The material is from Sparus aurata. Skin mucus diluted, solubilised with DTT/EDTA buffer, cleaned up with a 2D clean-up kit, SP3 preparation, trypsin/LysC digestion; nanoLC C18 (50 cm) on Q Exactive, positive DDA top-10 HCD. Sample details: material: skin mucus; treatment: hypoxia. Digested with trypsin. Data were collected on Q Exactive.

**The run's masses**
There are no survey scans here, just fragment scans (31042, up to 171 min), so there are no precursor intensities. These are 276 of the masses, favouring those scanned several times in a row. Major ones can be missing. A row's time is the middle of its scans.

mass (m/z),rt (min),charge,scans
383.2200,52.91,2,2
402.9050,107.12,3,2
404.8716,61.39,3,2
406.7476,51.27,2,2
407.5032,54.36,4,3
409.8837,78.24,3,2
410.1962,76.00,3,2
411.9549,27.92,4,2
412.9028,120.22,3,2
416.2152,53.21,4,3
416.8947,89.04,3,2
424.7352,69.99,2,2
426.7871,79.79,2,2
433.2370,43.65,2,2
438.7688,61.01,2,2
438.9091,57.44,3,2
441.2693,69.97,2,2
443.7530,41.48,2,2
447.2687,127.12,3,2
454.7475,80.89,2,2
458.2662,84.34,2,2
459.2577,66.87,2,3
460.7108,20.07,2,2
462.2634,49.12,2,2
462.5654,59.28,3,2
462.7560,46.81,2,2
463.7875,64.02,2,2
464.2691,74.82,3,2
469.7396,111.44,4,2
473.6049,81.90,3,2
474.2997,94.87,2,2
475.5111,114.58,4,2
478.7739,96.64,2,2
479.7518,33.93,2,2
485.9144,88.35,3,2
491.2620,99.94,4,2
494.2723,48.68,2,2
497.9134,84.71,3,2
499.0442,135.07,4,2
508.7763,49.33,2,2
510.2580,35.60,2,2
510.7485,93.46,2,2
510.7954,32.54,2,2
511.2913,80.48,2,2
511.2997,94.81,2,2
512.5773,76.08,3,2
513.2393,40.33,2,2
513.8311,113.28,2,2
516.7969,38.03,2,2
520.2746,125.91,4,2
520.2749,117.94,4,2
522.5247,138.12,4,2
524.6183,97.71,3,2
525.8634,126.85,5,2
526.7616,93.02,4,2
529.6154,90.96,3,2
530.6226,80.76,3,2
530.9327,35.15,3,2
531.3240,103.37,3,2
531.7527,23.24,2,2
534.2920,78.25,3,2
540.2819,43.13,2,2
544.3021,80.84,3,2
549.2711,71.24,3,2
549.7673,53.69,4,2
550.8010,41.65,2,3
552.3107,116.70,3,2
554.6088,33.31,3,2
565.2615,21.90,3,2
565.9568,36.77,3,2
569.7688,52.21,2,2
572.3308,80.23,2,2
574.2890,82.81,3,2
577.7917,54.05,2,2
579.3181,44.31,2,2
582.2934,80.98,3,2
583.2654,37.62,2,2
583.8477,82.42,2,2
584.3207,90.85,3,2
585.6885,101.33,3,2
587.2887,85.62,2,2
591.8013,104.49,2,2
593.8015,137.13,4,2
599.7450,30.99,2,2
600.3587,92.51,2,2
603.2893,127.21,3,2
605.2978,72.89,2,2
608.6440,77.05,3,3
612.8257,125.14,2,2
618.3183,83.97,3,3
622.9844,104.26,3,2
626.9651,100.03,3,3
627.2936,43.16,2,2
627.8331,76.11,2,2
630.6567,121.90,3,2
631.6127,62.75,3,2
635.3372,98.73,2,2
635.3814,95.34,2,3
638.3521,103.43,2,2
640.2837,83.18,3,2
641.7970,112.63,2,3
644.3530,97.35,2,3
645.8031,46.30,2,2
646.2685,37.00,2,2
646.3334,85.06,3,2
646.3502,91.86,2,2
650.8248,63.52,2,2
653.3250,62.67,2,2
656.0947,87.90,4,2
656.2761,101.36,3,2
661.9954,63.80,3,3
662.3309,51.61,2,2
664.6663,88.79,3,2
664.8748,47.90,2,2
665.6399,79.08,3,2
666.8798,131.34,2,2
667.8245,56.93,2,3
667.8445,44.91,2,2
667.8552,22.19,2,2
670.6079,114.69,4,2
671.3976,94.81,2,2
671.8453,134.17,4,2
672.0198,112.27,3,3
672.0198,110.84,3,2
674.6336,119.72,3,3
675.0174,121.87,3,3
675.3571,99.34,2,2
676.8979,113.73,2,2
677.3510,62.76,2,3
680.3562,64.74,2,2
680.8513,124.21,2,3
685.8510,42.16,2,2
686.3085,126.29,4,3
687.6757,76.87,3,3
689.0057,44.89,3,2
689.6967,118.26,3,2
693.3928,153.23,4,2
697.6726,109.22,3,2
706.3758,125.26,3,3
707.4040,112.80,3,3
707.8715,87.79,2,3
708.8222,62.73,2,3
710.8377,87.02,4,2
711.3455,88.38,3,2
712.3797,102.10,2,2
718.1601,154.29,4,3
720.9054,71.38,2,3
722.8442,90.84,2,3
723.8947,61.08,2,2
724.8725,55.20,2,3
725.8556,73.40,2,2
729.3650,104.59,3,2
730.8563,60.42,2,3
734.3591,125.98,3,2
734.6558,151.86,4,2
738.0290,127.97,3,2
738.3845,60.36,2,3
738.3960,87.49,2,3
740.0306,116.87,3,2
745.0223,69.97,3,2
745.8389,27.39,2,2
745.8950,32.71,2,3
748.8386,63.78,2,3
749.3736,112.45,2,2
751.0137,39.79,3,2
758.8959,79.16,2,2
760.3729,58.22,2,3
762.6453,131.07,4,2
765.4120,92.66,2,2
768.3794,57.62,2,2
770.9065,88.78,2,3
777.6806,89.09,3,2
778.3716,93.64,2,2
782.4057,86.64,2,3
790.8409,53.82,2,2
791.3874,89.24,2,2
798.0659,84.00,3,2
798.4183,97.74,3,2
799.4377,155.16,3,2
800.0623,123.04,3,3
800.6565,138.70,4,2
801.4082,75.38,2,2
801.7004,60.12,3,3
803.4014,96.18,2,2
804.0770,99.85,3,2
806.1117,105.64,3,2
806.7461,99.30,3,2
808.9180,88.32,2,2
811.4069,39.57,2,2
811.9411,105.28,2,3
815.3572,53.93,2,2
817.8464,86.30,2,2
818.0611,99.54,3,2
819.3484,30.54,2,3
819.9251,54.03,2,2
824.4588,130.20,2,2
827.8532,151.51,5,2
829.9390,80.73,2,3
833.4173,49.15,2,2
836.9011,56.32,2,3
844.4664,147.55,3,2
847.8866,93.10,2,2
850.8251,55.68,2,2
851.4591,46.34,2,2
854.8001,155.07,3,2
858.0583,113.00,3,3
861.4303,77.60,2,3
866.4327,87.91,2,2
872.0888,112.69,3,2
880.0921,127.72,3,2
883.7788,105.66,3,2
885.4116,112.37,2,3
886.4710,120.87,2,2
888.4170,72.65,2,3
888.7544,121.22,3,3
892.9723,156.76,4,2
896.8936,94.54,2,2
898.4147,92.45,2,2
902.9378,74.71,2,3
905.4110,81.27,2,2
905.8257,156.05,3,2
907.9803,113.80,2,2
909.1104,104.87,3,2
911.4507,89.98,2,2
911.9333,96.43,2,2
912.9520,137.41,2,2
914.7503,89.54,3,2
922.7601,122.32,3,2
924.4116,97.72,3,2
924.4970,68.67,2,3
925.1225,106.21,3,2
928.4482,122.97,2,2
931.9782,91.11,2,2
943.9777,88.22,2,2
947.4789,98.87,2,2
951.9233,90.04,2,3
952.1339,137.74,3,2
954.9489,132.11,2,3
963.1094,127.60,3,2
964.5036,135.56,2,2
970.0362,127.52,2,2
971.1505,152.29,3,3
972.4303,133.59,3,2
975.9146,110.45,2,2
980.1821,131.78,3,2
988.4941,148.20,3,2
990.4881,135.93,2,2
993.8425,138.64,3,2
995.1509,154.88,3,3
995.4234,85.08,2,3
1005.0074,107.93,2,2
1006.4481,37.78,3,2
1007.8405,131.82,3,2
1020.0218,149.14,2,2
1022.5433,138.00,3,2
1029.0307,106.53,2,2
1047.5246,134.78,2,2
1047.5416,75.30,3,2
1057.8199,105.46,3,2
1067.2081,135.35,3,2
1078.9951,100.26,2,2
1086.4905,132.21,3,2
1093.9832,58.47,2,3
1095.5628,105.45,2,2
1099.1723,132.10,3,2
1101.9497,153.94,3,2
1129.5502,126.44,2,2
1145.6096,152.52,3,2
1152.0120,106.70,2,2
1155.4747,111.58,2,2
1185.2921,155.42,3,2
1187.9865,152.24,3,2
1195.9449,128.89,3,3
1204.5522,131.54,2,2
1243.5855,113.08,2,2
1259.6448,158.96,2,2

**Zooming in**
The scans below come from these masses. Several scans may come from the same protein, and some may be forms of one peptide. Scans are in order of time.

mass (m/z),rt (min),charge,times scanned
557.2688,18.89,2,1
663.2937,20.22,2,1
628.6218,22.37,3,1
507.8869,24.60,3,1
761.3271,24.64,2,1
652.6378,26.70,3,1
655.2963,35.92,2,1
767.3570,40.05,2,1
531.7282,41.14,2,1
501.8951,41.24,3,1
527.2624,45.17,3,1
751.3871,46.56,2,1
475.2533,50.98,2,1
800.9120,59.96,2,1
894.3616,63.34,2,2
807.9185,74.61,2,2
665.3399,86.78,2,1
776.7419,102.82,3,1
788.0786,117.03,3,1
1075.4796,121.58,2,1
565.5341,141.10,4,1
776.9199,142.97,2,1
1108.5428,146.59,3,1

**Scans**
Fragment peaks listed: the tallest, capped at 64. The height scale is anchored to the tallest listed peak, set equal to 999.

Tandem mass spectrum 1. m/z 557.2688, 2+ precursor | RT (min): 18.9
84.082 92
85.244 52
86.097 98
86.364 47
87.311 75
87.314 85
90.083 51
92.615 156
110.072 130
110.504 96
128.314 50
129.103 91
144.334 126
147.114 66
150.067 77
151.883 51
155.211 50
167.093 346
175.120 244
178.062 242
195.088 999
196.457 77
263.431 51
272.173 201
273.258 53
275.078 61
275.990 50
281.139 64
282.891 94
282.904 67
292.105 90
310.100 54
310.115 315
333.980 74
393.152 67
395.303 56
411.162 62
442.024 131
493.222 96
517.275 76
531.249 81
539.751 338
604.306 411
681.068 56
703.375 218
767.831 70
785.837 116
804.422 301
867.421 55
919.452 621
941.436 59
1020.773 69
Matched peaks:
| m/z | ion |
|---|---|
| 110.072 | imm H |
| 167.093 | a2 |
| 175.120 | y1 |
| 195.088 | b2 |
| 292.105 | b3-H2O |
| 310.115 | b3 |
| 393.152 | b4-H2O |
| 411.162 | b4 |
| 517.275 | y5 |
| 604.306 | y6 |
| 703.375 | y7 |
| 804.422 | y8 |
| 919.452 | y9 |
Best candidate: GHDTVSAAAER, probability 99%
Protein: Tripartite motif-containing protein 16-like (A0A671WRW1)

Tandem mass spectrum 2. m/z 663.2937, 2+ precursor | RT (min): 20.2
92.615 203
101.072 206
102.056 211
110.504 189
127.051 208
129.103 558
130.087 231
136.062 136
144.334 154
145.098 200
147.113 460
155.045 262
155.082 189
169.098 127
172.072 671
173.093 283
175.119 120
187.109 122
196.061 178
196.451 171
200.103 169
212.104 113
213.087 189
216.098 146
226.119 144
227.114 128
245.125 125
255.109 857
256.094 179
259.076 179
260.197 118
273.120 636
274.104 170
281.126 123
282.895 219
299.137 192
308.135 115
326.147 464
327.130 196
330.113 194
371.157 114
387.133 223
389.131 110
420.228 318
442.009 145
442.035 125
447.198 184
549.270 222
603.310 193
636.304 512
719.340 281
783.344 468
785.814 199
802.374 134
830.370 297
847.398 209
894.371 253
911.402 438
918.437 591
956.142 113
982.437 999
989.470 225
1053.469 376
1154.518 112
Matched peaks:
| m/z | ion |
|---|---|
| 101.072 | imm Q |
| 102.056 | imm E |
| 129.103 | y1-H2O |
| 130.087 | y1-NH3 |
| 145.098 | int. TA-CO |
| 147.113 | y1 |
| 155.045 | b2-NH3 |
| 155.082 | int. TA-H2O |
| 172.072 | b2 |
| 173.093 | int. TA |
| 200.103 | int. AQ |
| 216.098 | int. NT |
| 245.125 | a3 |
| 255.109 | b3-H2O |
| 256.094 | b3-NH3 |
| 260.197 | y2 |
| 273.120 | b3 |
| 326.147 | b4-H2O |
| 327.130 | b4-NH3 |
| 420.228 | y3 |
| 447.198 | y7-H2O++ |
| 549.270 | y4 |
| 636.304 | y5 |
| 719.340 | y6-CH4SO |
| 783.344 | y6 |
| 847.398 | y7-CH4SO |
| 894.371 | y7-NH3 |
| 911.402 | y7 |
| 918.437 | y8-CH4SO |
| 982.437 | y8 |
| 989.470 | y9-CH4SO |
| 1053.469 | y9 |
| 1154.518 | y10 |
Best candidate: GNTAAQM(ox)SEC(cam)LK, probability 99%
Protein: a variant or close relative of Serpin B6 (LOC115569725, A0A671Z396)

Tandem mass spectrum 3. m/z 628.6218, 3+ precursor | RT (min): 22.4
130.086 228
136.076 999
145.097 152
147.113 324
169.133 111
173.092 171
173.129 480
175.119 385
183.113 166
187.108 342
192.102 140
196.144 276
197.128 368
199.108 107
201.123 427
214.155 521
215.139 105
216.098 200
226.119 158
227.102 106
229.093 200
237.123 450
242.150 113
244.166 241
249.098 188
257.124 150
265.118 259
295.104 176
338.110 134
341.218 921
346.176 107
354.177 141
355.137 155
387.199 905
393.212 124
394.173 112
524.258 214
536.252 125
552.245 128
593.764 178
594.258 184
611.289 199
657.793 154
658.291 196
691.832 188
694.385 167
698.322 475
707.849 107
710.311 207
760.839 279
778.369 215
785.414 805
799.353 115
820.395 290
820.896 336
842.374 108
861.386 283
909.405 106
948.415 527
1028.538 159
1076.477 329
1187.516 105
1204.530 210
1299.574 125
Matched peaks:
| m/z | ion |
|---|---|
| 136.076 | imm Y |
| 173.129 | a2 |
| 175.119 | y1 |
| 183.113 | b2-H2O |
| 201.123 | b2 |
| 216.098 | int. SQ |
| 237.123 | int. TY-CO |
| 257.124 | int. QQ |
| 265.118 | int. TY |
| 346.176 | b3-H2O |
| 387.199 | y3 |
| 524.258 | y4 |
| 593.764 | y10-H2O++ |
| 594.258 | y5-NH3 |
| 611.289 | y5 |
| 657.793 | y11-H2O++ |
| 658.291 | y11-NH3++ |
| 698.322 | y6 |
| 710.311 | y12++ |
| 760.839 | y13++ |
| 842.374 | y14++ |
| 861.386 | y7 |
| 948.415 | y8 |
| 1076.477 | y9 |
| 1187.516 | y10-NH3 |
| 1204.530 | y10 |
Best candidate: VTYTSQQQSYSSHPDR, probability 99%
Protein: a variant or close relative of Tripartite motif-containing protein 16-like (A0A671WRW1)

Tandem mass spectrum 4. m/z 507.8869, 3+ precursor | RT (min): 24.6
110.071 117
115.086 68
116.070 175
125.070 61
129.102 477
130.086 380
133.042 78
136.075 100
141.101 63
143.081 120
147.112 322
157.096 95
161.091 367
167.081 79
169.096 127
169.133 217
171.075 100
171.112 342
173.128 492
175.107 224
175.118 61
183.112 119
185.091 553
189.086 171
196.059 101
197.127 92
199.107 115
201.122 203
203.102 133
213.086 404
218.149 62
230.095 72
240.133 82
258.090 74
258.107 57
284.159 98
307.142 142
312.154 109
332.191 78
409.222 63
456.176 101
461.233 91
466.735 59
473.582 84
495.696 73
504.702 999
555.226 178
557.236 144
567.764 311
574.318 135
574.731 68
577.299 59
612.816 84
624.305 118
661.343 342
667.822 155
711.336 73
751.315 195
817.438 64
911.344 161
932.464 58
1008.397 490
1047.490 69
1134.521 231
Matched peaks:
| m/z | ion |
|---|---|
| 110.071 | imm H |
| 129.102 | y1-H2O |
| 130.086 | y1-NH3 |
| 133.042 | imm C(cam) |
| 136.075 | imm Y |
| 147.112 | y1 |
| 169.133 | int. PV-CO |
| 171.112 | int. TP-CO |
| 173.128 | int. VT-CO |
| 175.107 | int. TT-CO |
| 183.112 | int. VT-H2O |
| 185.091 | a2 |
| 197.127 | int. PV |
| 199.107 | int. TP |
| 201.122 | int. VT |
| 203.102 | int. TT |
| 213.086 | b2 |
| 230.095 | int. PC(cam)-CO |
| 258.090 | int. PC(cam) |
| 284.159 | a3 |
| 307.142 | y2 |
| 312.154 | b3 |
| 456.176 | y7++ |
| 495.696 | y8-H2O++ |
| 504.702 | y8++ |
| 555.226 | y9++ |
| 557.236 | y4 |
| 751.315 | y6 |
| 911.344 | y7 |
| 1008.397 | y8 |
Best candidate: DPVTTPC(cam)GHSYC(cam)K, probability 99%
Protein: a variant or close relative of Tripartite motif-containing protein 16-like (A0A671WRW1)
Further peaks fit a co-eluting peptide: TSSLSDDDKLENAK (3+), giving b2 189.086, y2 218.149, y3 332.191, y4 461.233, y5 574.318, y7 817.438, y8 932.464, y9 1047.490, y10 1134.521

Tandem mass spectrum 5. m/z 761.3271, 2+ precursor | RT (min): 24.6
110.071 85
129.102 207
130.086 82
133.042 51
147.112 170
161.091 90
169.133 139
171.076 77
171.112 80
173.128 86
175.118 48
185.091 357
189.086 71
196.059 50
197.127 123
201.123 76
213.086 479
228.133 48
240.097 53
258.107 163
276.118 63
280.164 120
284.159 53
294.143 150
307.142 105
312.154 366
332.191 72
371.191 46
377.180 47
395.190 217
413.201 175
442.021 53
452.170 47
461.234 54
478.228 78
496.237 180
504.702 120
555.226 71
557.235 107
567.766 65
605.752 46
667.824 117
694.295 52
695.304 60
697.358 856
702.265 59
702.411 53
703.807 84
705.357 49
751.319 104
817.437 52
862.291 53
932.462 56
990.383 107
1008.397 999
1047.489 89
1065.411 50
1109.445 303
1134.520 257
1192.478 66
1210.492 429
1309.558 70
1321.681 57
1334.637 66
Same neutral mass as scan 4, at another charge and at about the same time. Shared peaks include scan 4's b3, y1, y2, y4, y6, y8, y8++ and y9++.
Matched peaks:
| m/z | ion |
|---|---|
| 110.071 | imm H |
| 129.102 | y1-H2O |
| 130.086 | y1-NH3 |
| 133.042 | imm C(cam) |
| 147.112 | y1 |
| 169.133 | int. PV-CO |
| 173.128 | int. VT-CO |
| 185.091 | a2 |
| 197.127 | int. PV |
| 201.123 | int. VT |
| 213.086 | b2 |
| 284.159 | a3 |
| 294.143 | b3-H2O |
| 307.142 | y2 |
| 312.154 | b3 |
| 395.190 | b4-H2O |
| 413.201 | b4 |
| 452.170 | int. PC(cam)GH |
| 496.237 | b5-H2O |
| 504.702 | y8++ |
| 555.226 | y9++ |
| 557.235 | y4 |
| 605.752 | y10++ |
| 694.295 | y5 |
| 702.265 | int. PC(cam)GHSY |
| 703.807 | y12++ |
| 751.319 | y6 |
| 990.383 | y8-H2O |
| 1008.397 | y8 |
| 1109.445 | y9 |
| 1192.478 | y10-H2O |
| 1210.492 | y10 |
| 1309.558 | y11 |
Best candidate: DPVTTPC(cam)GHSYC(cam)K, probability 99%
Protein: a variant or close relative of Tripartite motif-containing protein 16-like (A0A671WRW1)
Further peaks fit a co-eluting peptide: TSSLSDDDKLENAK (2+), giving b2 189.086, b3 276.118, y3 332.191, y4 461.234, y6 702.411, y7 817.437, y8 932.462, y9 1047.489, y10 1134.520, y12 1334.637

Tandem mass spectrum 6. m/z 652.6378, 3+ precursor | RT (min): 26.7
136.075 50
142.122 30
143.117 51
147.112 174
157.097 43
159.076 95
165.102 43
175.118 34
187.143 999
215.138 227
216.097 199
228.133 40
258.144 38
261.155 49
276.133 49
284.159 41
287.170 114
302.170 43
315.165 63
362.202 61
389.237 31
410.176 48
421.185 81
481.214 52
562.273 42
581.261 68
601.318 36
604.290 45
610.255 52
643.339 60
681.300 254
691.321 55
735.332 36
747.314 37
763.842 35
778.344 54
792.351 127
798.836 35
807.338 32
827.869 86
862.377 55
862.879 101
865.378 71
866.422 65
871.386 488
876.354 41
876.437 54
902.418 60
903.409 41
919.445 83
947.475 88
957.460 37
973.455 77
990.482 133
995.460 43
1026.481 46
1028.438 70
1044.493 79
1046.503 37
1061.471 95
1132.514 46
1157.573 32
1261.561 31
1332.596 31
Matched peaks:
| m/z | ion |
|---|---|
| 136.075 | imm Y |
| 147.112 | y1 |
| 159.076 | int. SA |
| 187.143 | a2 |
| 215.138 | b2 |
| 216.097 | int. SAG |
| 261.155 | y2 |
| 284.159 | b3-H2O |
| 302.170 | b3 |
| 315.165 | int. EGK |
| 421.185 | y3 |
| 581.261 | y16+++ |
| 681.300 | y5 |
| 735.332 | y12++ |
| 763.842 | y13++ |
| 792.351 | y14++ |
| 827.869 | y15++ |
| 862.377 | y16-H2O++ |
| 862.879 | y16-NH3++ |
| 866.422 | y7 |
| 871.386 | y16++ |
| 995.460 | y8 |
| 1132.514 | y9 |
| 1261.561 | y10 |
| 1332.596 | y11 |
Best candidate: TLSAGGHAEHEGKPYC(cam)NK, probability 99%
Protein: LIM zinc-binding domain-containing protein (crip1, A0A671YX93)

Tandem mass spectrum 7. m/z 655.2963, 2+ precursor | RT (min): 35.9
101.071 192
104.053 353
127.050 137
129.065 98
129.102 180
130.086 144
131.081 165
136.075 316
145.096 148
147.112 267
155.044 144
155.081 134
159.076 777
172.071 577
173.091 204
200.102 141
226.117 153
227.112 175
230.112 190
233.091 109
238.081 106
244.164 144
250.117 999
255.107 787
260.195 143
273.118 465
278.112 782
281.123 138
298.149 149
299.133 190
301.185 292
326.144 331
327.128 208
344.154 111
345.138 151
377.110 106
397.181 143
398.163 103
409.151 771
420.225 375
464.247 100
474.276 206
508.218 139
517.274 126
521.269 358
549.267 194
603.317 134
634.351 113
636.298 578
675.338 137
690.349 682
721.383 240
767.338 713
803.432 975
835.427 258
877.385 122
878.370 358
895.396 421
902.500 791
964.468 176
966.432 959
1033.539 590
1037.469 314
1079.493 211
Compared with scan 2, the neutral mass is about 15.99 Da lighter. The peaks in common include that scan's b2, b3, y1, y2, y3, y4 and y5. Shifted by that mass: that scan's y6 to 767.338, y7 to 895.396, y8 to 966.432, y9 to 1037.469.
Matched peaks:
| m/z | ion |
|---|---|
| 101.071 | imm Q |
| 104.053 | imm M |
| 129.102 | y1-H2O |
| 130.086 | y1-NH3 |
| 147.112 | y1 |
| 155.044 | b2-NH3 |
| 172.071 | b2 |
| 255.107 | b3-H2O |
| 260.195 | y2 |
| 273.118 | b3 |
| 326.144 | b4-H2O |
| 327.128 | b4-NH3 |
| 344.154 | b4 |
| 377.110 | int. SEC(cam) |
| 397.181 | b5-H2O |
| 398.163 | b5-NH3 |
| 420.225 | y3 |
| 549.267 | y4 |
| 636.298 | y5 |
| 767.338 | y6 |
| 877.385 | y7-H2O |
| 878.370 | y7-NH3 |
| 895.396 | y7 |
| 966.432 | y8 |
| 1037.469 | y9 |
Best candidate: GNTAAQMSEC(cam)LK, probability 99%
Protein: a variant or close relative of Serpin B6 (LOC115569725, A0A671Z396)

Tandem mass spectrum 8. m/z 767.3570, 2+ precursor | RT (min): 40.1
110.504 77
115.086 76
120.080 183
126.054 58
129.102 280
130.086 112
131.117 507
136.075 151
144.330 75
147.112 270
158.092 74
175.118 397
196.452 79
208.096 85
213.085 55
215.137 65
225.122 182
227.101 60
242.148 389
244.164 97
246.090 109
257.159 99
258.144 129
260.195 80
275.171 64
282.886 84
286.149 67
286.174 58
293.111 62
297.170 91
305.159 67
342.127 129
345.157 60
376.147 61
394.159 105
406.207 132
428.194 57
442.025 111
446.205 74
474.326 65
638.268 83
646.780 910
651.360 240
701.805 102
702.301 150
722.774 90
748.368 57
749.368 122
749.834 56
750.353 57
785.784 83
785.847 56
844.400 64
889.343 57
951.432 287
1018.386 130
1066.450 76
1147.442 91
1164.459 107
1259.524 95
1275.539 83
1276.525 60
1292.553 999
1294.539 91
Matched peaks:
| m/z | ion |
|---|---|
| 129.102 | y1-H2O |
| 130.086 | y1-NH3 |
| 147.112 | y1 |
| 225.122 | b2-NH3 |
| 227.101 | int. PE |
| 242.148 | b2 |
| 257.159 | y2-H2O |
| 258.144 | y2-NH3 |
| 275.171 | y2 |
| 286.149 | int. RE |
| 342.127 | int. PED |
| 638.268 | y10-NH3++ |
| 646.780 | y10++ |
| 701.805 | y11-H2O++ |
| 702.301 | y11-NH3++ |
| 951.432 | y7 |
| 1066.450 | y8 |
| 1259.524 | b10 |
| 1292.553 | y10 |
Best candidate: LQPEDMREMEQK, probability 90%
Protein: Dynein light intermediate chain (DYNC1LI2, A0A671TNY4)

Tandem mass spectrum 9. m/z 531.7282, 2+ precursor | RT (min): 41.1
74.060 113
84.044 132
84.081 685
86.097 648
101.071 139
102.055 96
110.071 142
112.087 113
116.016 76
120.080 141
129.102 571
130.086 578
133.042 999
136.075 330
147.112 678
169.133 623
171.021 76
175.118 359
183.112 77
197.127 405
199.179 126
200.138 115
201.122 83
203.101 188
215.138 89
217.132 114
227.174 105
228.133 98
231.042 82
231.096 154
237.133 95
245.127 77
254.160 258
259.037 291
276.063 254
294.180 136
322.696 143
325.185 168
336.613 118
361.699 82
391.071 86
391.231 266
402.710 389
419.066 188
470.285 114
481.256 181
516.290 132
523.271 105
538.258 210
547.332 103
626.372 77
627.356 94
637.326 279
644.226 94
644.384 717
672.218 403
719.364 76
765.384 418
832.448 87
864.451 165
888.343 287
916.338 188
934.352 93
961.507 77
Matched peaks:
| m/z | ion |
|---|---|
| 84.081 | imm K-NH3 |
| 112.087 | imm R-NH3 |
| 116.016 | a1 |
| 120.080 | imm F |
| 129.102 | y1-H2O |
| 130.086 | y1-NH3 |
| 133.042 | imm C(cam) |
| 147.112 | y1 |
| 231.042 | a2 |
| 259.037 | b2 |
| 294.180 | y2 |
| 322.696 | y5++ |
| 336.613 | b5++ |
| 391.071 | a3 |
| 391.231 | y3 |
| 402.710 | y6++ |
| 419.066 | b3 |
| 547.332 | y4 |
| 627.356 | y5-NH3 |
| 644.226 | a5 |
| 644.384 | y5 |
| 672.218 | b5 |
| 888.343 | a7 |
| 916.338 | b7 |
Best candidate: C(pyrocam)DC(cam)PRPFK, probability 75%
Protein: trypsin (LOC115596837, A0A671WY39), if the peptide is right

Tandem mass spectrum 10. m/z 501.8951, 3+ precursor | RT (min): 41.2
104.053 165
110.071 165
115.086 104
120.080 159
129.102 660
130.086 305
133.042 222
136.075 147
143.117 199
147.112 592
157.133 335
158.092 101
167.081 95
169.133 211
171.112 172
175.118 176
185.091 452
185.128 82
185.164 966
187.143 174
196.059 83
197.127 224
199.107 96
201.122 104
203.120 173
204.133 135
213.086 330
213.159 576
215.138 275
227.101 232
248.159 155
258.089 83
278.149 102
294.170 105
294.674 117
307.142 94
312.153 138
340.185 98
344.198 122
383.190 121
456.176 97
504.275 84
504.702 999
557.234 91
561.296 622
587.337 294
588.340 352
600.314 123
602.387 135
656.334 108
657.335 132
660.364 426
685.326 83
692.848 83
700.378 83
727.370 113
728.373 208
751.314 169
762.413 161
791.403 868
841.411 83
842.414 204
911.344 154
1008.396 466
Matched peaks:
| m/z | ion |
|---|---|
| 110.071 | imm H |
| 129.102 | y1-H2O |
| 130.086 | y1-NH3 |
| 133.042 | imm C(cam) |
| 136.075 | imm Y |
| 147.112 | y1 |
| 185.091 | a2 |
| 213.086 | b2 |
| 307.142 | y2 |
| 312.153 | b3 |
| 383.190 | b4 |
| 456.176 | y7++ |
| 504.702 | y8++ |
| 557.234 | y4 |
| 751.314 | y6 |
| 911.344 | y7 |
| 1008.396 | y8 |
Best candidate: DPVAIPC(cam)GHSYC(cam)K, probability 99%
Protein: a variant or close relative of Tripartite motif-containing protein 16-like (A0A671WRW1)
Further peaks fit a co-eluting peptide: VIMVGSGGVGK (2+), giving y2 204.133, b2 213.159, b3 344.198, y6 504.275, y7 561.296, y8 660.364, y9 791.403

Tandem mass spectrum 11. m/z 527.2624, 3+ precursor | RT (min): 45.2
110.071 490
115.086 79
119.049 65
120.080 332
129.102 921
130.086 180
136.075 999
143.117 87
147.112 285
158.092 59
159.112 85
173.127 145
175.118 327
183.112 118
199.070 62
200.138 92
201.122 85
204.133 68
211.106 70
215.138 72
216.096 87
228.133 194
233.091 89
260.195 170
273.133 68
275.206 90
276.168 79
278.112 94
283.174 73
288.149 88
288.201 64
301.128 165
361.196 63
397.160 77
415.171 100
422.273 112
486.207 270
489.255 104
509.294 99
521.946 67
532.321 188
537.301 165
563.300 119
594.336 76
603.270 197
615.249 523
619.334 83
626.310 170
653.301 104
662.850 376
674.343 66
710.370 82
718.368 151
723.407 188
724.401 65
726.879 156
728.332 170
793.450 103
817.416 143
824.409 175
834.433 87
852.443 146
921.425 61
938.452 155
Matched peaks:
| m/z | ion |
|---|---|
| 110.071 | imm H |
| 120.080 | imm F |
| 129.102 | y1-H2O |
| 130.086 | y1-NH3 |
| 136.075 | imm Y |
| 147.112 | y1 |
| 273.133 | a2 |
| 275.206 | y2 |
| 276.168 | int. FK |
| 278.112 | int. YN |
| 301.128 | b2 |
| 397.160 | b3-H2O |
| 415.171 | b3 |
| 422.273 | y3 |
| 486.207 | b4 |
| 537.301 | y4 |
| 615.249 | b5 |
| 728.332 | b6 |
| 834.433 | y7-H2O |
| 852.443 | y7 |
Best candidate: HYNAELESVDFKK, probability 99%
Protein: a variant or close relative of Serpin B6 (LOC115569725, A0A671Z396)

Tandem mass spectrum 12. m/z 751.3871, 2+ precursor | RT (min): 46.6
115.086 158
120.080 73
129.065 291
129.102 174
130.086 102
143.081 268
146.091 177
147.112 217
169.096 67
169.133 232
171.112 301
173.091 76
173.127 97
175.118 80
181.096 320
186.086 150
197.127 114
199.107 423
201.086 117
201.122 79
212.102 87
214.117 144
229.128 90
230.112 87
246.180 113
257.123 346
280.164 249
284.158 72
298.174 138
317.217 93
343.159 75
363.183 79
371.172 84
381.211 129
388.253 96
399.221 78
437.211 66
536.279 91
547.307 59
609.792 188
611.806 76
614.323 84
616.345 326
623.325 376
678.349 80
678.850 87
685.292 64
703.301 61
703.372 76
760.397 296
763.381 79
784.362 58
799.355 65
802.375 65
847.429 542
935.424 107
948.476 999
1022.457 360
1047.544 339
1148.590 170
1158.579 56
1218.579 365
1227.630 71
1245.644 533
Matched peaks:
| m/z | ion |
|---|---|
| 115.086 | int. AA-CO |
| 129.065 | b2 |
| 129.102 | y1-H2O |
| 130.086 | y1-NH3 |
| 143.081 | int. AA |
| 147.112 | y1 |
| 171.112 | int. AV |
| 173.127 | int. TV-CO |
| 181.096 | int. PT-H2O |
| 186.086 | int. GQ |
| 199.107 | int. PT |
| 201.122 | int. TV |
| 229.128 | a3 |
| 246.180 | y2 |
| 257.123 | b3 |
| 280.164 | int. PTV-H2O |
| 298.174 | int. PTV |
| 317.217 | y3 |
| 371.172 | int. PMAA |
| 388.253 | y4 |
| 399.221 | int. PTVT |
| 437.211 | b5-H2O |
| 536.279 | b6-H2O |
| 614.323 | y13-H2O++ |
| 616.345 | y6 |
| 623.325 | y13++ |
| 678.349 | y14-H2O++ |
| 678.850 | y14-H2O++ isotope |
| 703.372 | y7 |
| 760.397 | y8 |
| 847.429 | y9 |
| 948.476 | y10 |
| 1047.544 | y11 |
| 1148.590 | y12 |
| 1227.630 | y13-H2O |
| 1245.644 | y13 |
Best candidate: AGQPTVTSGSPMAAVK, probability 99%
Protein: Dynein light intermediate chain (DYNC1LI2, A0A671TNY4)

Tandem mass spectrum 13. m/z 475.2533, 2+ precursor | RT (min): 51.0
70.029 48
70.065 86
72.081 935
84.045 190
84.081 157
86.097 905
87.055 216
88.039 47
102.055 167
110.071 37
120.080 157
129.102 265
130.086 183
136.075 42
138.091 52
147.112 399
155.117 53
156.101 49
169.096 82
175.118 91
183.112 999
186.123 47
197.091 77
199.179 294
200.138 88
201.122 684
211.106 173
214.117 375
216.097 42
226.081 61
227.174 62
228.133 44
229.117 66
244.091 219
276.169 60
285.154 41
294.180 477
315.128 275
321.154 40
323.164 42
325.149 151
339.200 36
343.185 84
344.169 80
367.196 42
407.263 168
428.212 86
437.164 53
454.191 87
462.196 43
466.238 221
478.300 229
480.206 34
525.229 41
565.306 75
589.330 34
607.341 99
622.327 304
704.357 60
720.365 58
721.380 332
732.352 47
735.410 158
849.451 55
Matched peaks:
| m/z | ion |
|---|---|
| 72.081 | imm V |
| 84.045 | imm E-H2O |
| 84.081 | imm K-NH3 |
| 86.097 | imm L/I |
| 87.055 | imm N |
| 102.055 | a1 |
| 120.080 | imm F |
| 129.102 | y1-H2O |
| 130.086 | y1-NH3 |
| 147.112 | y1 |
| 186.123 | int. VN-CO |
| 201.122 | a2 |
| 211.106 | b2-H2O |
| 214.117 | int. VN |
| 216.097 | int. NE-CO |
| 226.081 | int. NE-H2O |
| 229.117 | b2 |
| 244.091 | int. NE |
| 276.169 | y2-H2O |
| 294.180 | y2 |
| 315.128 | int. NEA |
| 325.149 | b3-H2O |
| 407.263 | y3 |
| 428.212 | int. NEAL |
| 454.191 | b4-H2O |
| 478.300 | y4 |
| 525.229 | b5-H2O |
| 589.330 | y5-H2O |
| 607.341 | y5 |
| 704.357 | y6-NH3 |
| 721.380 | y6 |
Best candidate: EVNEALFK, probability 99%
Protein: Echotoxin-2-like (LOC115571285, A0A671XIL3)

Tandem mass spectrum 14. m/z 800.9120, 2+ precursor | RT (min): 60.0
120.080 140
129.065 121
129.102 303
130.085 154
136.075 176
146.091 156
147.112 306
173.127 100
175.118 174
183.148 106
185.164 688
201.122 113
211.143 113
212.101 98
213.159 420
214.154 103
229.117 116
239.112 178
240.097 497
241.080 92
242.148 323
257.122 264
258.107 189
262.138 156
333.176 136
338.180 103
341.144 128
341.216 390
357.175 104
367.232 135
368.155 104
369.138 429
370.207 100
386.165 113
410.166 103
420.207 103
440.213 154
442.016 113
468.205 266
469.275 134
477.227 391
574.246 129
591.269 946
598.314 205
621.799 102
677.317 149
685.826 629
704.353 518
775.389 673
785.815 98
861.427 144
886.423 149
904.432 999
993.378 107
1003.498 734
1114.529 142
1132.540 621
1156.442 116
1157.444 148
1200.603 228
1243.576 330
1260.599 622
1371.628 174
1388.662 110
Matched peaks:
| m/z | ion |
|---|---|
| 129.102 | y1-H2O |
| 130.085 | y1-NH3 |
| 147.112 | y1 |
| 185.164 | a2 |
| 201.122 | int. EV-CO |
| 213.159 | b2 |
| 214.154 | int. LQ-CO |
| 229.117 | int. EV |
| 240.097 | int. QE-H2O |
| 242.148 | int. LQ |
| 257.122 | int. QQ |
| 258.107 | int. QE |
| 262.138 | y2 |
| 333.176 | y3 |
| 341.216 | b3 |
| 357.175 | int. QEV |
| 368.155 | int. QQE-H2O |
| 370.207 | int. LQQ |
| 386.165 | int. QQE |
| 420.207 | y4 |
| 469.275 | b4 |
| 477.227 | y5 |
| 574.246 | y6-NH3 |
| 591.269 | y6 |
| 598.314 | b5 |
| 621.799 | y12-H2O++ |
| 685.826 | y13-H2O++ |
| 704.353 | y7 |
| 775.389 | y8 |
| 886.423 | y9-H2O |
| 904.432 | y9 |
| 1003.498 | y10 |
| 1114.529 | y11-H2O |
| 1132.540 | y11 |
| 1243.576 | y12-NH3 |
| 1260.599 | y12 |
| 1371.628 | y13-NH3 |
| 1388.662 | y13 |
Best candidate: VLQQEVEAINGSADK, probability 99%
Protein: a variant or close relative of Tripartite motif-containing protein 16-like (A0A671WRW1)

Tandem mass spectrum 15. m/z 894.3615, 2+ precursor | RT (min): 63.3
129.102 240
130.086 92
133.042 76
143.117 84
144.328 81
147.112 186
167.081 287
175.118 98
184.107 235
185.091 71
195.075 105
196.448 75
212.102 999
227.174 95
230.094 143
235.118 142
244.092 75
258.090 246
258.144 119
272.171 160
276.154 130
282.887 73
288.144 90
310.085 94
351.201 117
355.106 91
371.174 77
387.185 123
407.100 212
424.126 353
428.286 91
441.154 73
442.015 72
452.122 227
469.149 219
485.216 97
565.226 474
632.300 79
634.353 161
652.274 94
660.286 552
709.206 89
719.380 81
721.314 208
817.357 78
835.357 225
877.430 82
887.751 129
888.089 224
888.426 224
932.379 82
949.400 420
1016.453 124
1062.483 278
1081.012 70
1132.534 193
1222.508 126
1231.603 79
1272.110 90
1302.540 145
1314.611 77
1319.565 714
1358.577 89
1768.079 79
Matched peaks:
| m/z | ion |
|---|---|
| 129.102 | y1-H2O |
| 130.086 | y1-NH3 |
| 133.042 | a1 |
| 147.112 | y1 |
| 167.081 | int. N(-nh3)P-CO |
| 184.107 | int. PN-CO |
| 195.075 | int. N(-nh3)P |
| 212.102 | int. PN |
| 230.094 | int. PC(cam)-CO |
| 258.090 | int. PC(cam) |
| 258.144 | y2-H2O |
| 276.154 | y2 |
| 355.106 | b3 |
| 371.174 | int. PC(cam)L |
| 387.185 | y3-H2O |
| 441.154 | a4 |
| 452.122 | b4-NH3 |
| 469.149 | b4 |
| 485.216 | int. NPC(cam)L |
| 565.226 | y4 |
| 660.286 | y11++ |
| 709.206 | b6-NH3 |
| 721.314 | y6 |
| 835.357 | y7 |
| 932.379 | y8-NH3 |
| 949.400 | y8 |
| 1062.483 | y9 |
| 1222.508 | y10 |
| 1302.540 | y11-NH3 |
| 1319.565 | y11 |
Best candidate: C(cam)N(-nh3)PNPC(cam)LNNGVC(cam)EEK, probability 45%; alternatively C(cam)NPN(-nh3)PC(cam)LNNGVC(cam)EEK, probability 30%
The doubt is over which residue is modified.
Protein: trypsin (LOC115596837, A0A671WY39), if the peptide is right

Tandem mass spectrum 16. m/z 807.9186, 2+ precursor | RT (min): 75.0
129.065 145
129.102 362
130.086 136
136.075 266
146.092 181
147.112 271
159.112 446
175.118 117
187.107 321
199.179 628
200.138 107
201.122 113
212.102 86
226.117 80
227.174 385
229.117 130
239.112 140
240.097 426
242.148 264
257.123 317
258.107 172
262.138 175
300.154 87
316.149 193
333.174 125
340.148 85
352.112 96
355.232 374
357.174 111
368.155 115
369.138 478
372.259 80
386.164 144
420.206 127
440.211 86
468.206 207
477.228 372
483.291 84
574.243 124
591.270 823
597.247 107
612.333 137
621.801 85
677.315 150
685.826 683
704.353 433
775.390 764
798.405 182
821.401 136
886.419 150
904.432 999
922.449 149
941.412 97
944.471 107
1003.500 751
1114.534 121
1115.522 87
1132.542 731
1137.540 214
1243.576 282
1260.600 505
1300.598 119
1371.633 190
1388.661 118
Matched peaks:
| m/z | ion |
|---|---|
| 129.102 | y1-H2O |
| 130.086 | y1-NH3 |
| 147.112 | y1 |
| 199.179 | a2 |
| 201.122 | int. EV-CO |
| 227.174 | b2 |
| 229.117 | int. EV |
| 240.097 | int. QE-H2O |
| 242.148 | int. LQ |
| 257.123 | int. QQ |
| 258.107 | int. QE |
| 262.138 | y2 |
| 300.154 | int. VEA |
| 316.149 | y3-NH3 |
| 333.174 | y3 |
| 355.232 | b3 |
| 357.174 | int. QEV |
| 368.155 | int. QQE-H2O |
| 386.164 | int. QQE |
| 420.206 | y4 |
| 477.228 | y5 |
| 483.291 | b4 |
| 574.243 | y6-NH3 |
| 591.270 | y6 |
| 612.333 | b5 |
| 621.801 | y12-H2O++ |
| 685.826 | y13-H2O++ |
| 704.353 | y7 |
| 775.390 | y8 |
| 886.419 | y9-H2O |
| 904.432 | y9 |
| 1003.500 | y10 |
| 1114.534 | y11-H2O |
| 1115.522 | y11-NH3 |
| 1132.542 | y11 |
| 1243.576 | y12-NH3 |
| 1260.600 | y12 |
| 1371.633 | y13-NH3 |
| 1388.661 | y13 |
Best candidate: LLQQEVEAINGSADK, probability 99%
Protein: Tripartite motif-containing protein 16-like (A0A671WRW1)

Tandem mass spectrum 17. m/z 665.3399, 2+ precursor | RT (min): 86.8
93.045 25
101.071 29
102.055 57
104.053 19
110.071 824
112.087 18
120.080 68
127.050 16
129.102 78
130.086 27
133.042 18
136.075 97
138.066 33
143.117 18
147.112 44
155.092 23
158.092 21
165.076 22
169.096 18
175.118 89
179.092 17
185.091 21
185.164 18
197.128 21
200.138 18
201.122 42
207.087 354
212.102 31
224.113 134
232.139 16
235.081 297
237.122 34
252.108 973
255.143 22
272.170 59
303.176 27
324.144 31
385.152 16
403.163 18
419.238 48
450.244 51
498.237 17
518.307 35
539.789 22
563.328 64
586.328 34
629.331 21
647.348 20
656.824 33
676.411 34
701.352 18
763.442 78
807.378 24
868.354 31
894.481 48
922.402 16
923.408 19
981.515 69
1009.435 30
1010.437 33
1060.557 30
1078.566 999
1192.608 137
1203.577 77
Matched peaks:
| m/z | ion |
|---|---|
| 104.053 | imm M |
| 110.071 | imm H |
| 112.087 | imm R-NH3 |
| 120.080 | imm F |
| 158.092 | y1-NH3 |
| 175.118 | y1 |
| 185.091 | int. PS |
| 201.122 | int. SI |
| 212.102 | int. NP |
| 224.113 | a2 |
| 232.139 | y2 |
| 235.081 | b2-NH3 |
| 252.108 | b2 |
| 303.176 | y3 |
| 403.163 | int. PSMS |
| 450.244 | y4 |
| 539.789 | y10++ |
| 563.328 | y5 |
| 629.331 | int. PSMSIL |
| 656.824 | prec-NH3++ |
| 676.411 | y6 |
| 763.442 | y7 |
| 894.481 | y8 |
| 981.515 | y9 |
| 1060.557 | y10-H2O |
| 1078.566 | y10 |
| 1192.608 | y11 |
Best candidate: HNPSMSILFAGR, probability 99%
Protein: Serpin B6 (LOC115569725, A0A671Z396)
Further peaks fit a co-eluting peptide: WHSAAEEGLSDC(cam)EVFPR (3+), giving y2 272.170, b2 324.144, y3 419.238, y4 518.307, y5 647.348, y6 807.378, b8 868.354, y7 922.402, y8 1009.435

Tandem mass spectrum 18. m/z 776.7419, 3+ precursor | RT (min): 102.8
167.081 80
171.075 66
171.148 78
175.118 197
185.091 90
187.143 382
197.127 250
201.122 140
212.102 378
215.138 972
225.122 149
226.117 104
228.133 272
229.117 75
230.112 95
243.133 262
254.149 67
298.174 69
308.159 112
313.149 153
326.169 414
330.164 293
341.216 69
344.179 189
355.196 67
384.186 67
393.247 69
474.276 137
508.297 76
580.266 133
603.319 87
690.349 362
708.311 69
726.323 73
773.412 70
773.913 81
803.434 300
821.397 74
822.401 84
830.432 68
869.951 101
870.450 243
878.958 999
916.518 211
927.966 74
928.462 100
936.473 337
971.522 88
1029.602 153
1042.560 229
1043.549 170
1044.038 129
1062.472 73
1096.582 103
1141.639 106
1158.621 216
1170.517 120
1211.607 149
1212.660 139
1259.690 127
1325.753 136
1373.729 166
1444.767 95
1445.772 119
Matched peaks:
| m/z | ion |
|---|---|
| 201.122 | int. LS |
| 212.102 | int. PN |
| 215.138 | a2 |
| 225.122 | b2-H2O |
| 229.117 | int. LD |
| 243.133 | b2 |
| 313.149 | int. PNT |
| 326.169 | b3-H2O |
| 330.164 | int. TLD |
| 344.179 | b3 |
| 384.186 | int. PNTA |
| 474.276 | y4 |
| 603.319 | y5 |
| 690.349 | y6 |
| 773.412 | y14++ |
| 773.913 | y14++ isotope |
| 803.434 | y7 |
| 830.432 | y15++ |
| 869.951 | y16-H2O++ |
| 870.450 | y16-NH3++ |
| 878.958 | y16++ |
| 916.518 | y8 |
| 927.966 | y17-NH3++ |
| 928.462 | y17-NH3++ isotope |
| 936.473 | y17++ |
| 1029.602 | y9 |
| 1259.690 | y11 |
| 1373.729 | y12 |
| 1444.767 | y13 |
| 1445.772 | y13 isotope |
Best candidate: EITLDPNTANTQ(deam)LLLSEGNRK, probability 75%; alternatively EITLDPNTAN(deam)TQLLLSEGNRK, probability 20%
The doubt is over which residue is modified.
Protein: a variant or close relative of Tripartite motif-containing protein 16-like (A0A671WRW1)

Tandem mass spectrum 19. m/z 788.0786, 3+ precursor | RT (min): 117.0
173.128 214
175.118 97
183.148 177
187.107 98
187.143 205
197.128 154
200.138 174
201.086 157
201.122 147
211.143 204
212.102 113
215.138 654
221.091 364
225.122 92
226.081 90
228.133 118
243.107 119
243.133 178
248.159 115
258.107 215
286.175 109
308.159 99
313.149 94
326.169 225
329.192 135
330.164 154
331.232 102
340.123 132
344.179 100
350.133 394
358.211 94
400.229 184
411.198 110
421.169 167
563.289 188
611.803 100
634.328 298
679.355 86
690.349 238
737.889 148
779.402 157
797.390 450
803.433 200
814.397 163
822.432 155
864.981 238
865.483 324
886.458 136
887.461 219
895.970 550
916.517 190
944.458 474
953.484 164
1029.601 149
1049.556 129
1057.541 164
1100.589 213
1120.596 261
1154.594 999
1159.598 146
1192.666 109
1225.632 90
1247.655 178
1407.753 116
Matched peaks:
| m/z | ion |
|---|---|
| 215.138 | a2 |
| 225.122 | b2-H2O |
| 243.133 | b2 |
| 313.149 | int. PNT |
| 326.169 | b3-H2O |
| 330.164 | int. TLD |
| 344.179 | b3 |
| 400.229 | y3-NH3 |
| 690.349 | y6 |
| 803.433 | y7 |
| 887.461 | y16-NH3++ |
| 895.970 | y16++ |
| 916.517 | y8 |
| 953.484 | y17++ |
| 1029.601 | y9 |
| 1192.666 | y10 |
| 1407.753 | y12 |
Best candidate: EITLDPNTANTYLLLSEGNRK, probability 99%
Protein: Tripartite motif-containing protein 16-like (A0A671WRW1)
Further peaks fit a co-eluting peptide: YGEAPLFYAYAPGR (2+), giving y1 175.118, b2 221.091, y3 329.192, b3 350.133, b4 421.169, y5 563.289, y6 634.328, y7 797.390, y8 944.458, y9 1057.541, y10 1154.594, y11 1225.632

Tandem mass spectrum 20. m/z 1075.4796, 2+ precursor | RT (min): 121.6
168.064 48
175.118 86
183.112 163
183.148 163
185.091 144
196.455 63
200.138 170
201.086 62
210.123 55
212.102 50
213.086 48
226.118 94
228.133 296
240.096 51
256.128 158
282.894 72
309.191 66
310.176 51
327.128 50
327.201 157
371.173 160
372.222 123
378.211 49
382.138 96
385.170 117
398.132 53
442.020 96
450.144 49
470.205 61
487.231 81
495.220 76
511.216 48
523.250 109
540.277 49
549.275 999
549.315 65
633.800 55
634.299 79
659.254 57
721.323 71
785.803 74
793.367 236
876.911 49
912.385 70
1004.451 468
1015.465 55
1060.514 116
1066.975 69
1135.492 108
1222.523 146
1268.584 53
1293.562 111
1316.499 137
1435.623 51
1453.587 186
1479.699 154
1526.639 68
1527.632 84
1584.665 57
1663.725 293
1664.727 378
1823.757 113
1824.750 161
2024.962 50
Matched peaks:
| m/z | ion |
|---|---|
| 175.118 | y1 |
| 185.091 | int. DP-CO |
| 200.138 | a2 |
| 210.123 | b2-H2O |
| 212.102 | int. PN |
| 213.086 | int. DP |
| 228.133 | b2 |
| 309.191 | b3-H2O |
| 310.176 | b3-NH3 |
| 327.128 | int. DPN |
| 327.201 | b3 |
| 371.173 | int. C(cam)PI |
| 450.144 | int. C(cam)ASM |
| 470.205 | b4-NH3 |
| 487.231 | b4 |
| 549.275 | y4 |
| 721.323 | y6 |
| 912.385 | y15++ |
| 1004.451 | y8 |
| 1015.465 | b9 |
| 1135.492 | y9 |
| 1222.523 | y10 |
| 1293.562 | y11 |
| 1453.587 | y12 |
| 1584.665 | b14-NH3 |
| 1663.725 | y14 |
| 1664.727 | y14 isotope |
| 1823.757 | y15 |
| 1824.750 | y15 isotope |
Best candidate: QVVC(cam)PIC(cam)ASMPWGDPNYR, probability 99%
Protein: E3 ubiquitin-protein ligase RNF114 (RNF114, A0A671WF75)

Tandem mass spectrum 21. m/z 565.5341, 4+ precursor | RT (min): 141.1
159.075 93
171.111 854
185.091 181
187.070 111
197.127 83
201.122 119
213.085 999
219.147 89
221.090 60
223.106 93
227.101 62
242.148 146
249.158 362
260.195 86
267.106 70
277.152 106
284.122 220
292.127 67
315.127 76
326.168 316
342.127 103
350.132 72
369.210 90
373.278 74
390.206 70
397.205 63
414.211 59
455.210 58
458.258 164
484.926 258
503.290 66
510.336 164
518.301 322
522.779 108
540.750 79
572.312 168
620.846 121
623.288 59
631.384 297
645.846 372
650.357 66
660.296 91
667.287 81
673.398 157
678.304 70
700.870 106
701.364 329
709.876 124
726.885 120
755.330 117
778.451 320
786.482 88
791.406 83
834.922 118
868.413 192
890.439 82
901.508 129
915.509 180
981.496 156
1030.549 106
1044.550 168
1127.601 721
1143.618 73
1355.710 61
Matched peaks:
| m/z | ion |
|---|---|
| 249.158 | a2 |
| 277.152 | b2 |
| 315.127 | int. GEQ |
| 350.132 | int. YGE |
| 458.258 | y8++ |
| 518.301 | y5 |
| 522.779 | y9++ |
| 572.312 | y10++ |
| 631.384 | y6 |
| 645.846 | y11++ |
| 660.296 | b6-H2O |
| 678.304 | b6 |
| 700.870 | y12-H2O++ |
| 701.364 | y12-NH3++ |
| 709.876 | y12++ |
| 778.451 | y7 |
| 791.406 | y13++ |
| 834.922 | y14++ |
| 890.439 | y15-NH3++ |
| 915.509 | y8 |
| 1044.550 | y9 |
| 1143.618 | y10 |
Best candidate: LYGEQSYQFVEHFLGGTRK, probability 99%
Protein: Serpin B6 (LOC115569725, A0A671Z396)

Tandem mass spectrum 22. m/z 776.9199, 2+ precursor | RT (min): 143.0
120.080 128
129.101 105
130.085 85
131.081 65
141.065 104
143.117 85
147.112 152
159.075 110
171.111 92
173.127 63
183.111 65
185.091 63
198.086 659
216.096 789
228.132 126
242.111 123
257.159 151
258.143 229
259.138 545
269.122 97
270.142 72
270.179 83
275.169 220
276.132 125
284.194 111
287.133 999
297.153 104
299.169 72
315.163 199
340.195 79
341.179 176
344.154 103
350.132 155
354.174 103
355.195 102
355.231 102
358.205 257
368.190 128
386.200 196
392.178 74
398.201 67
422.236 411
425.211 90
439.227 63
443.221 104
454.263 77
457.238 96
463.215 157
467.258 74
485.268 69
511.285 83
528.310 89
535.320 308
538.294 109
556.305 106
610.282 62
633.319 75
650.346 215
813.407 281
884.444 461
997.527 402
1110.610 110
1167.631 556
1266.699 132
Matched peaks:
| m/z | ion |
|---|---|
| 120.080 | imm F |
| 129.101 | y1-H2O |
| 130.085 | y1-NH3 |
| 131.081 | a2 |
| 141.065 | b2-H2O |
| 143.117 | int. AV-CO |
| 147.112 | y1 |
| 159.075 | b2 |
| 171.111 | int. AV |
| 198.086 | b3-H2O |
| 216.096 | b3 |
| 228.132 | int. GAV |
| 257.159 | y2-H2O |
| 258.143 | y2-NH3 |
| 259.138 | a4 |
| 269.122 | b4-H2O |
| 270.179 | int. VGL |
| 275.169 | y2 |
| 276.132 | int. FQ |
| 284.194 | int. GLL |
| 287.133 | b4 |
| 315.163 | int. SGAV |
| 350.132 | int. AYD |
| 355.231 | int. GLLA |
| 358.205 | a5 |
| 368.190 | b5-H2O |
| 386.200 | b5 |
| 392.178 | int. YDL |
| 422.236 | y3 |
| 425.211 | b6-H2O |
| 443.221 | b6 |
| 463.215 | int. LAYD |
| 528.310 | a7 |
| 535.320 | y4 |
| 538.294 | b7-H2O |
| 556.305 | b7 |
| 633.319 | y5-NH3 |
| 650.346 | y5 |
| 813.407 | y6 |
| 884.444 | y7 |
| 997.527 | y8 |
| 1110.610 | y9 |
| 1167.631 | y10 |
| 1266.699 | y11 |
Best candidate: ASGAVGLLAYDLFQK, probability 99%
Protein: Echotoxin-2-like (LOC115571285, A0A671XIL3)

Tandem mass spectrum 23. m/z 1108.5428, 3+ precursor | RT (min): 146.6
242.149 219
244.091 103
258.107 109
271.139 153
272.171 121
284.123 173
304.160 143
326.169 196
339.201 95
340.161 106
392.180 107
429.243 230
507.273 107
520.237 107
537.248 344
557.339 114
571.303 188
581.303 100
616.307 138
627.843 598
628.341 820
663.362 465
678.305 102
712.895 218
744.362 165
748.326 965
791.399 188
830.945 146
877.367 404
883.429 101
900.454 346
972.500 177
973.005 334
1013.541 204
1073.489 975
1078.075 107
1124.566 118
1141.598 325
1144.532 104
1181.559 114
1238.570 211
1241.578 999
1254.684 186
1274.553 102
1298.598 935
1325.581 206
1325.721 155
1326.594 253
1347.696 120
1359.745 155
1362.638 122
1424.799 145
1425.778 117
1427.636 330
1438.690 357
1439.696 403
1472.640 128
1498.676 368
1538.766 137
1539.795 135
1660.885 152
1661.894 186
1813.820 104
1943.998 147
Matched peaks:
| m/z | ion |
|---|---|
| 242.149 | int. LQ |
| 244.091 | int. DAG |
| 258.107 | int. AEG |
| 284.123 | int. EGP |
| 304.160 | y2 |
| 326.169 | int. PVE |
| 340.161 | int. PQN |
| 520.237 | y4 |
| 537.248 | y9++ |
| 581.303 | int. PQNLQ |
| 616.307 | b5 |
| 744.362 | b6 |
| 748.326 | y6 |
| 877.367 | y7 |
| 883.429 | b8-NH3 |
| 900.454 | b8 |
| 1013.541 | b9 |
| 1073.489 | y9 |
| 1124.566 | b10-NH3 |
| 1141.598 | b10 |
| 1144.532 | y10 |
| 1241.578 | y11 |
| 1254.684 | b11 |
| 1298.598 | y12 |
| 1325.721 | b12 |
| 1424.799 | b13 |
| 1427.636 | y13 |
| 1498.676 | y14 |
| 1539.795 | b14 |
Best candidate: YPQNLQGVLQLAVDAGSAAEGPAPVEPMSEER, probability 95%
Protein: Hsp70-binding protein 1 (HSPBP1, A0A671VRU3)

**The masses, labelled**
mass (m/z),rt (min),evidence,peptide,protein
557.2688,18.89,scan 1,GHDTVSAAAER,Tripartite motif-containing protein 16-like (A0A671WRW1)
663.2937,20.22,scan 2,GNTAAQM(ox)SEC(cam)LK,a variant or close relative of Serpin B6 (A0A671Z396)
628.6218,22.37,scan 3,VTYTSQQQSYSSHPDR,a variant or close relative of Tripartite motif-containing protein 16-like (A0A671WRW1)
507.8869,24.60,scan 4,DPVTTPC(cam)GHSYC(cam)K,a variant or close relative of Tripartite motif-containing protein 16-like (A0A671WRW1)
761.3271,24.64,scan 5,DPVTTPC(cam)GHSYC(cam)K,a variant or close relative of Tripartite motif-containing protein 16-like (A0A671WRW1)
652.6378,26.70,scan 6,TLSAGGHAEHEGKPYC(cam)NK,crip1
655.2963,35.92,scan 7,GNTAAQMSEC(cam)LK,a variant or close relative of Serpin B6 (A0A671Z396)
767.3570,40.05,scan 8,LQPEDMREMEQK,DYNC1LI2
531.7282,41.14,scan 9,C(pyrocam)DC(cam)PRPFK (uncertain),"trypsin (A0A671WY39), if the peptide is right"
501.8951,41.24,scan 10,DPVAIPC(cam)GHSYC(cam)K,a variant or close relative of Tripartite motif-containing protein 16-like (A0A671WRW1)
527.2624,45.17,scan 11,HYNAELESVDFKK,a variant or close relative of Serpin B6 (A0A671Z396)
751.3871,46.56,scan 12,AGQPTVTSGSPMAAVK,DYNC1LI2
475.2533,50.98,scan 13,EVNEALFK,Echotoxin-2-like (A0A671XIL3)
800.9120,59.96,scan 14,VLQQEVEAINGSADK,a variant or close relative of Tripartite motif-containing protein 16-like (A0A671WRW1)
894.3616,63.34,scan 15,C(cam)N(-nh3)PNPC(cam)LNNGVC(cam)EEK (only a guess),"trypsin (A0A671WY39), if the peptide is right"
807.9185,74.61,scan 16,LLQQEVEAINGSADK,Tripartite motif-containing protein 16-like (A0A671WRW1)
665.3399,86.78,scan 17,HNPSMSILFAGR,Serpin B6 (A0A671Z396)
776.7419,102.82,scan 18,EITLDPNTANTQ(deam)LLLSEGNRK (site uncertain),a variant or close relative of Tripartite motif-containing protein 16-like (A0A671WRW1)
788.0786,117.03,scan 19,EITLDPNTANTYLLLSEGNRK,Tripartite motif-containing protein 16-like (A0A671WRW1)
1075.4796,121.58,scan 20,QVVC(cam)PIC(cam)ASMPWGDPNYR,RNF114
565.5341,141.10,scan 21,LYGEQSYQFVEHFLGGTRK,Serpin B6 (A0A671Z396)
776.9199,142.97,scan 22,ASGAVGLLAYDLFQK,Echotoxin-2-like (A0A671XIL3)
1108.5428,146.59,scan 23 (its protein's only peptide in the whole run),YPQNLQGVLQLAVDAGSAAEGPAPVEPMSEER,HSPBP1 (rests on one peptide)

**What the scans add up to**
- Scans 1, 3, 4, 5, 10, 14, 16, 18 and 19: 8 peptides of Tripartite motif-containing protein 16-like (A0A671WRW1) or of its close relatives.
- Scans 2, 7, 11, 17 and 21: 4 peptides of Serpin B6 (LOC115569725, A0A671Z396) or of its close relatives.
- Scans 8 and 12: 2 peptides of Dynein light intermediate chain (DYNC1LI2, A0A671TNY4). These scans cover residues 158-169 and 390-405 of its 492 residues.
- Scans 13 and 22: 2 peptides of Echotoxin-2-like (LOC115571285, A0A671XIL3). These scans cover residues 68-82 and 117-124 of its 184 residues.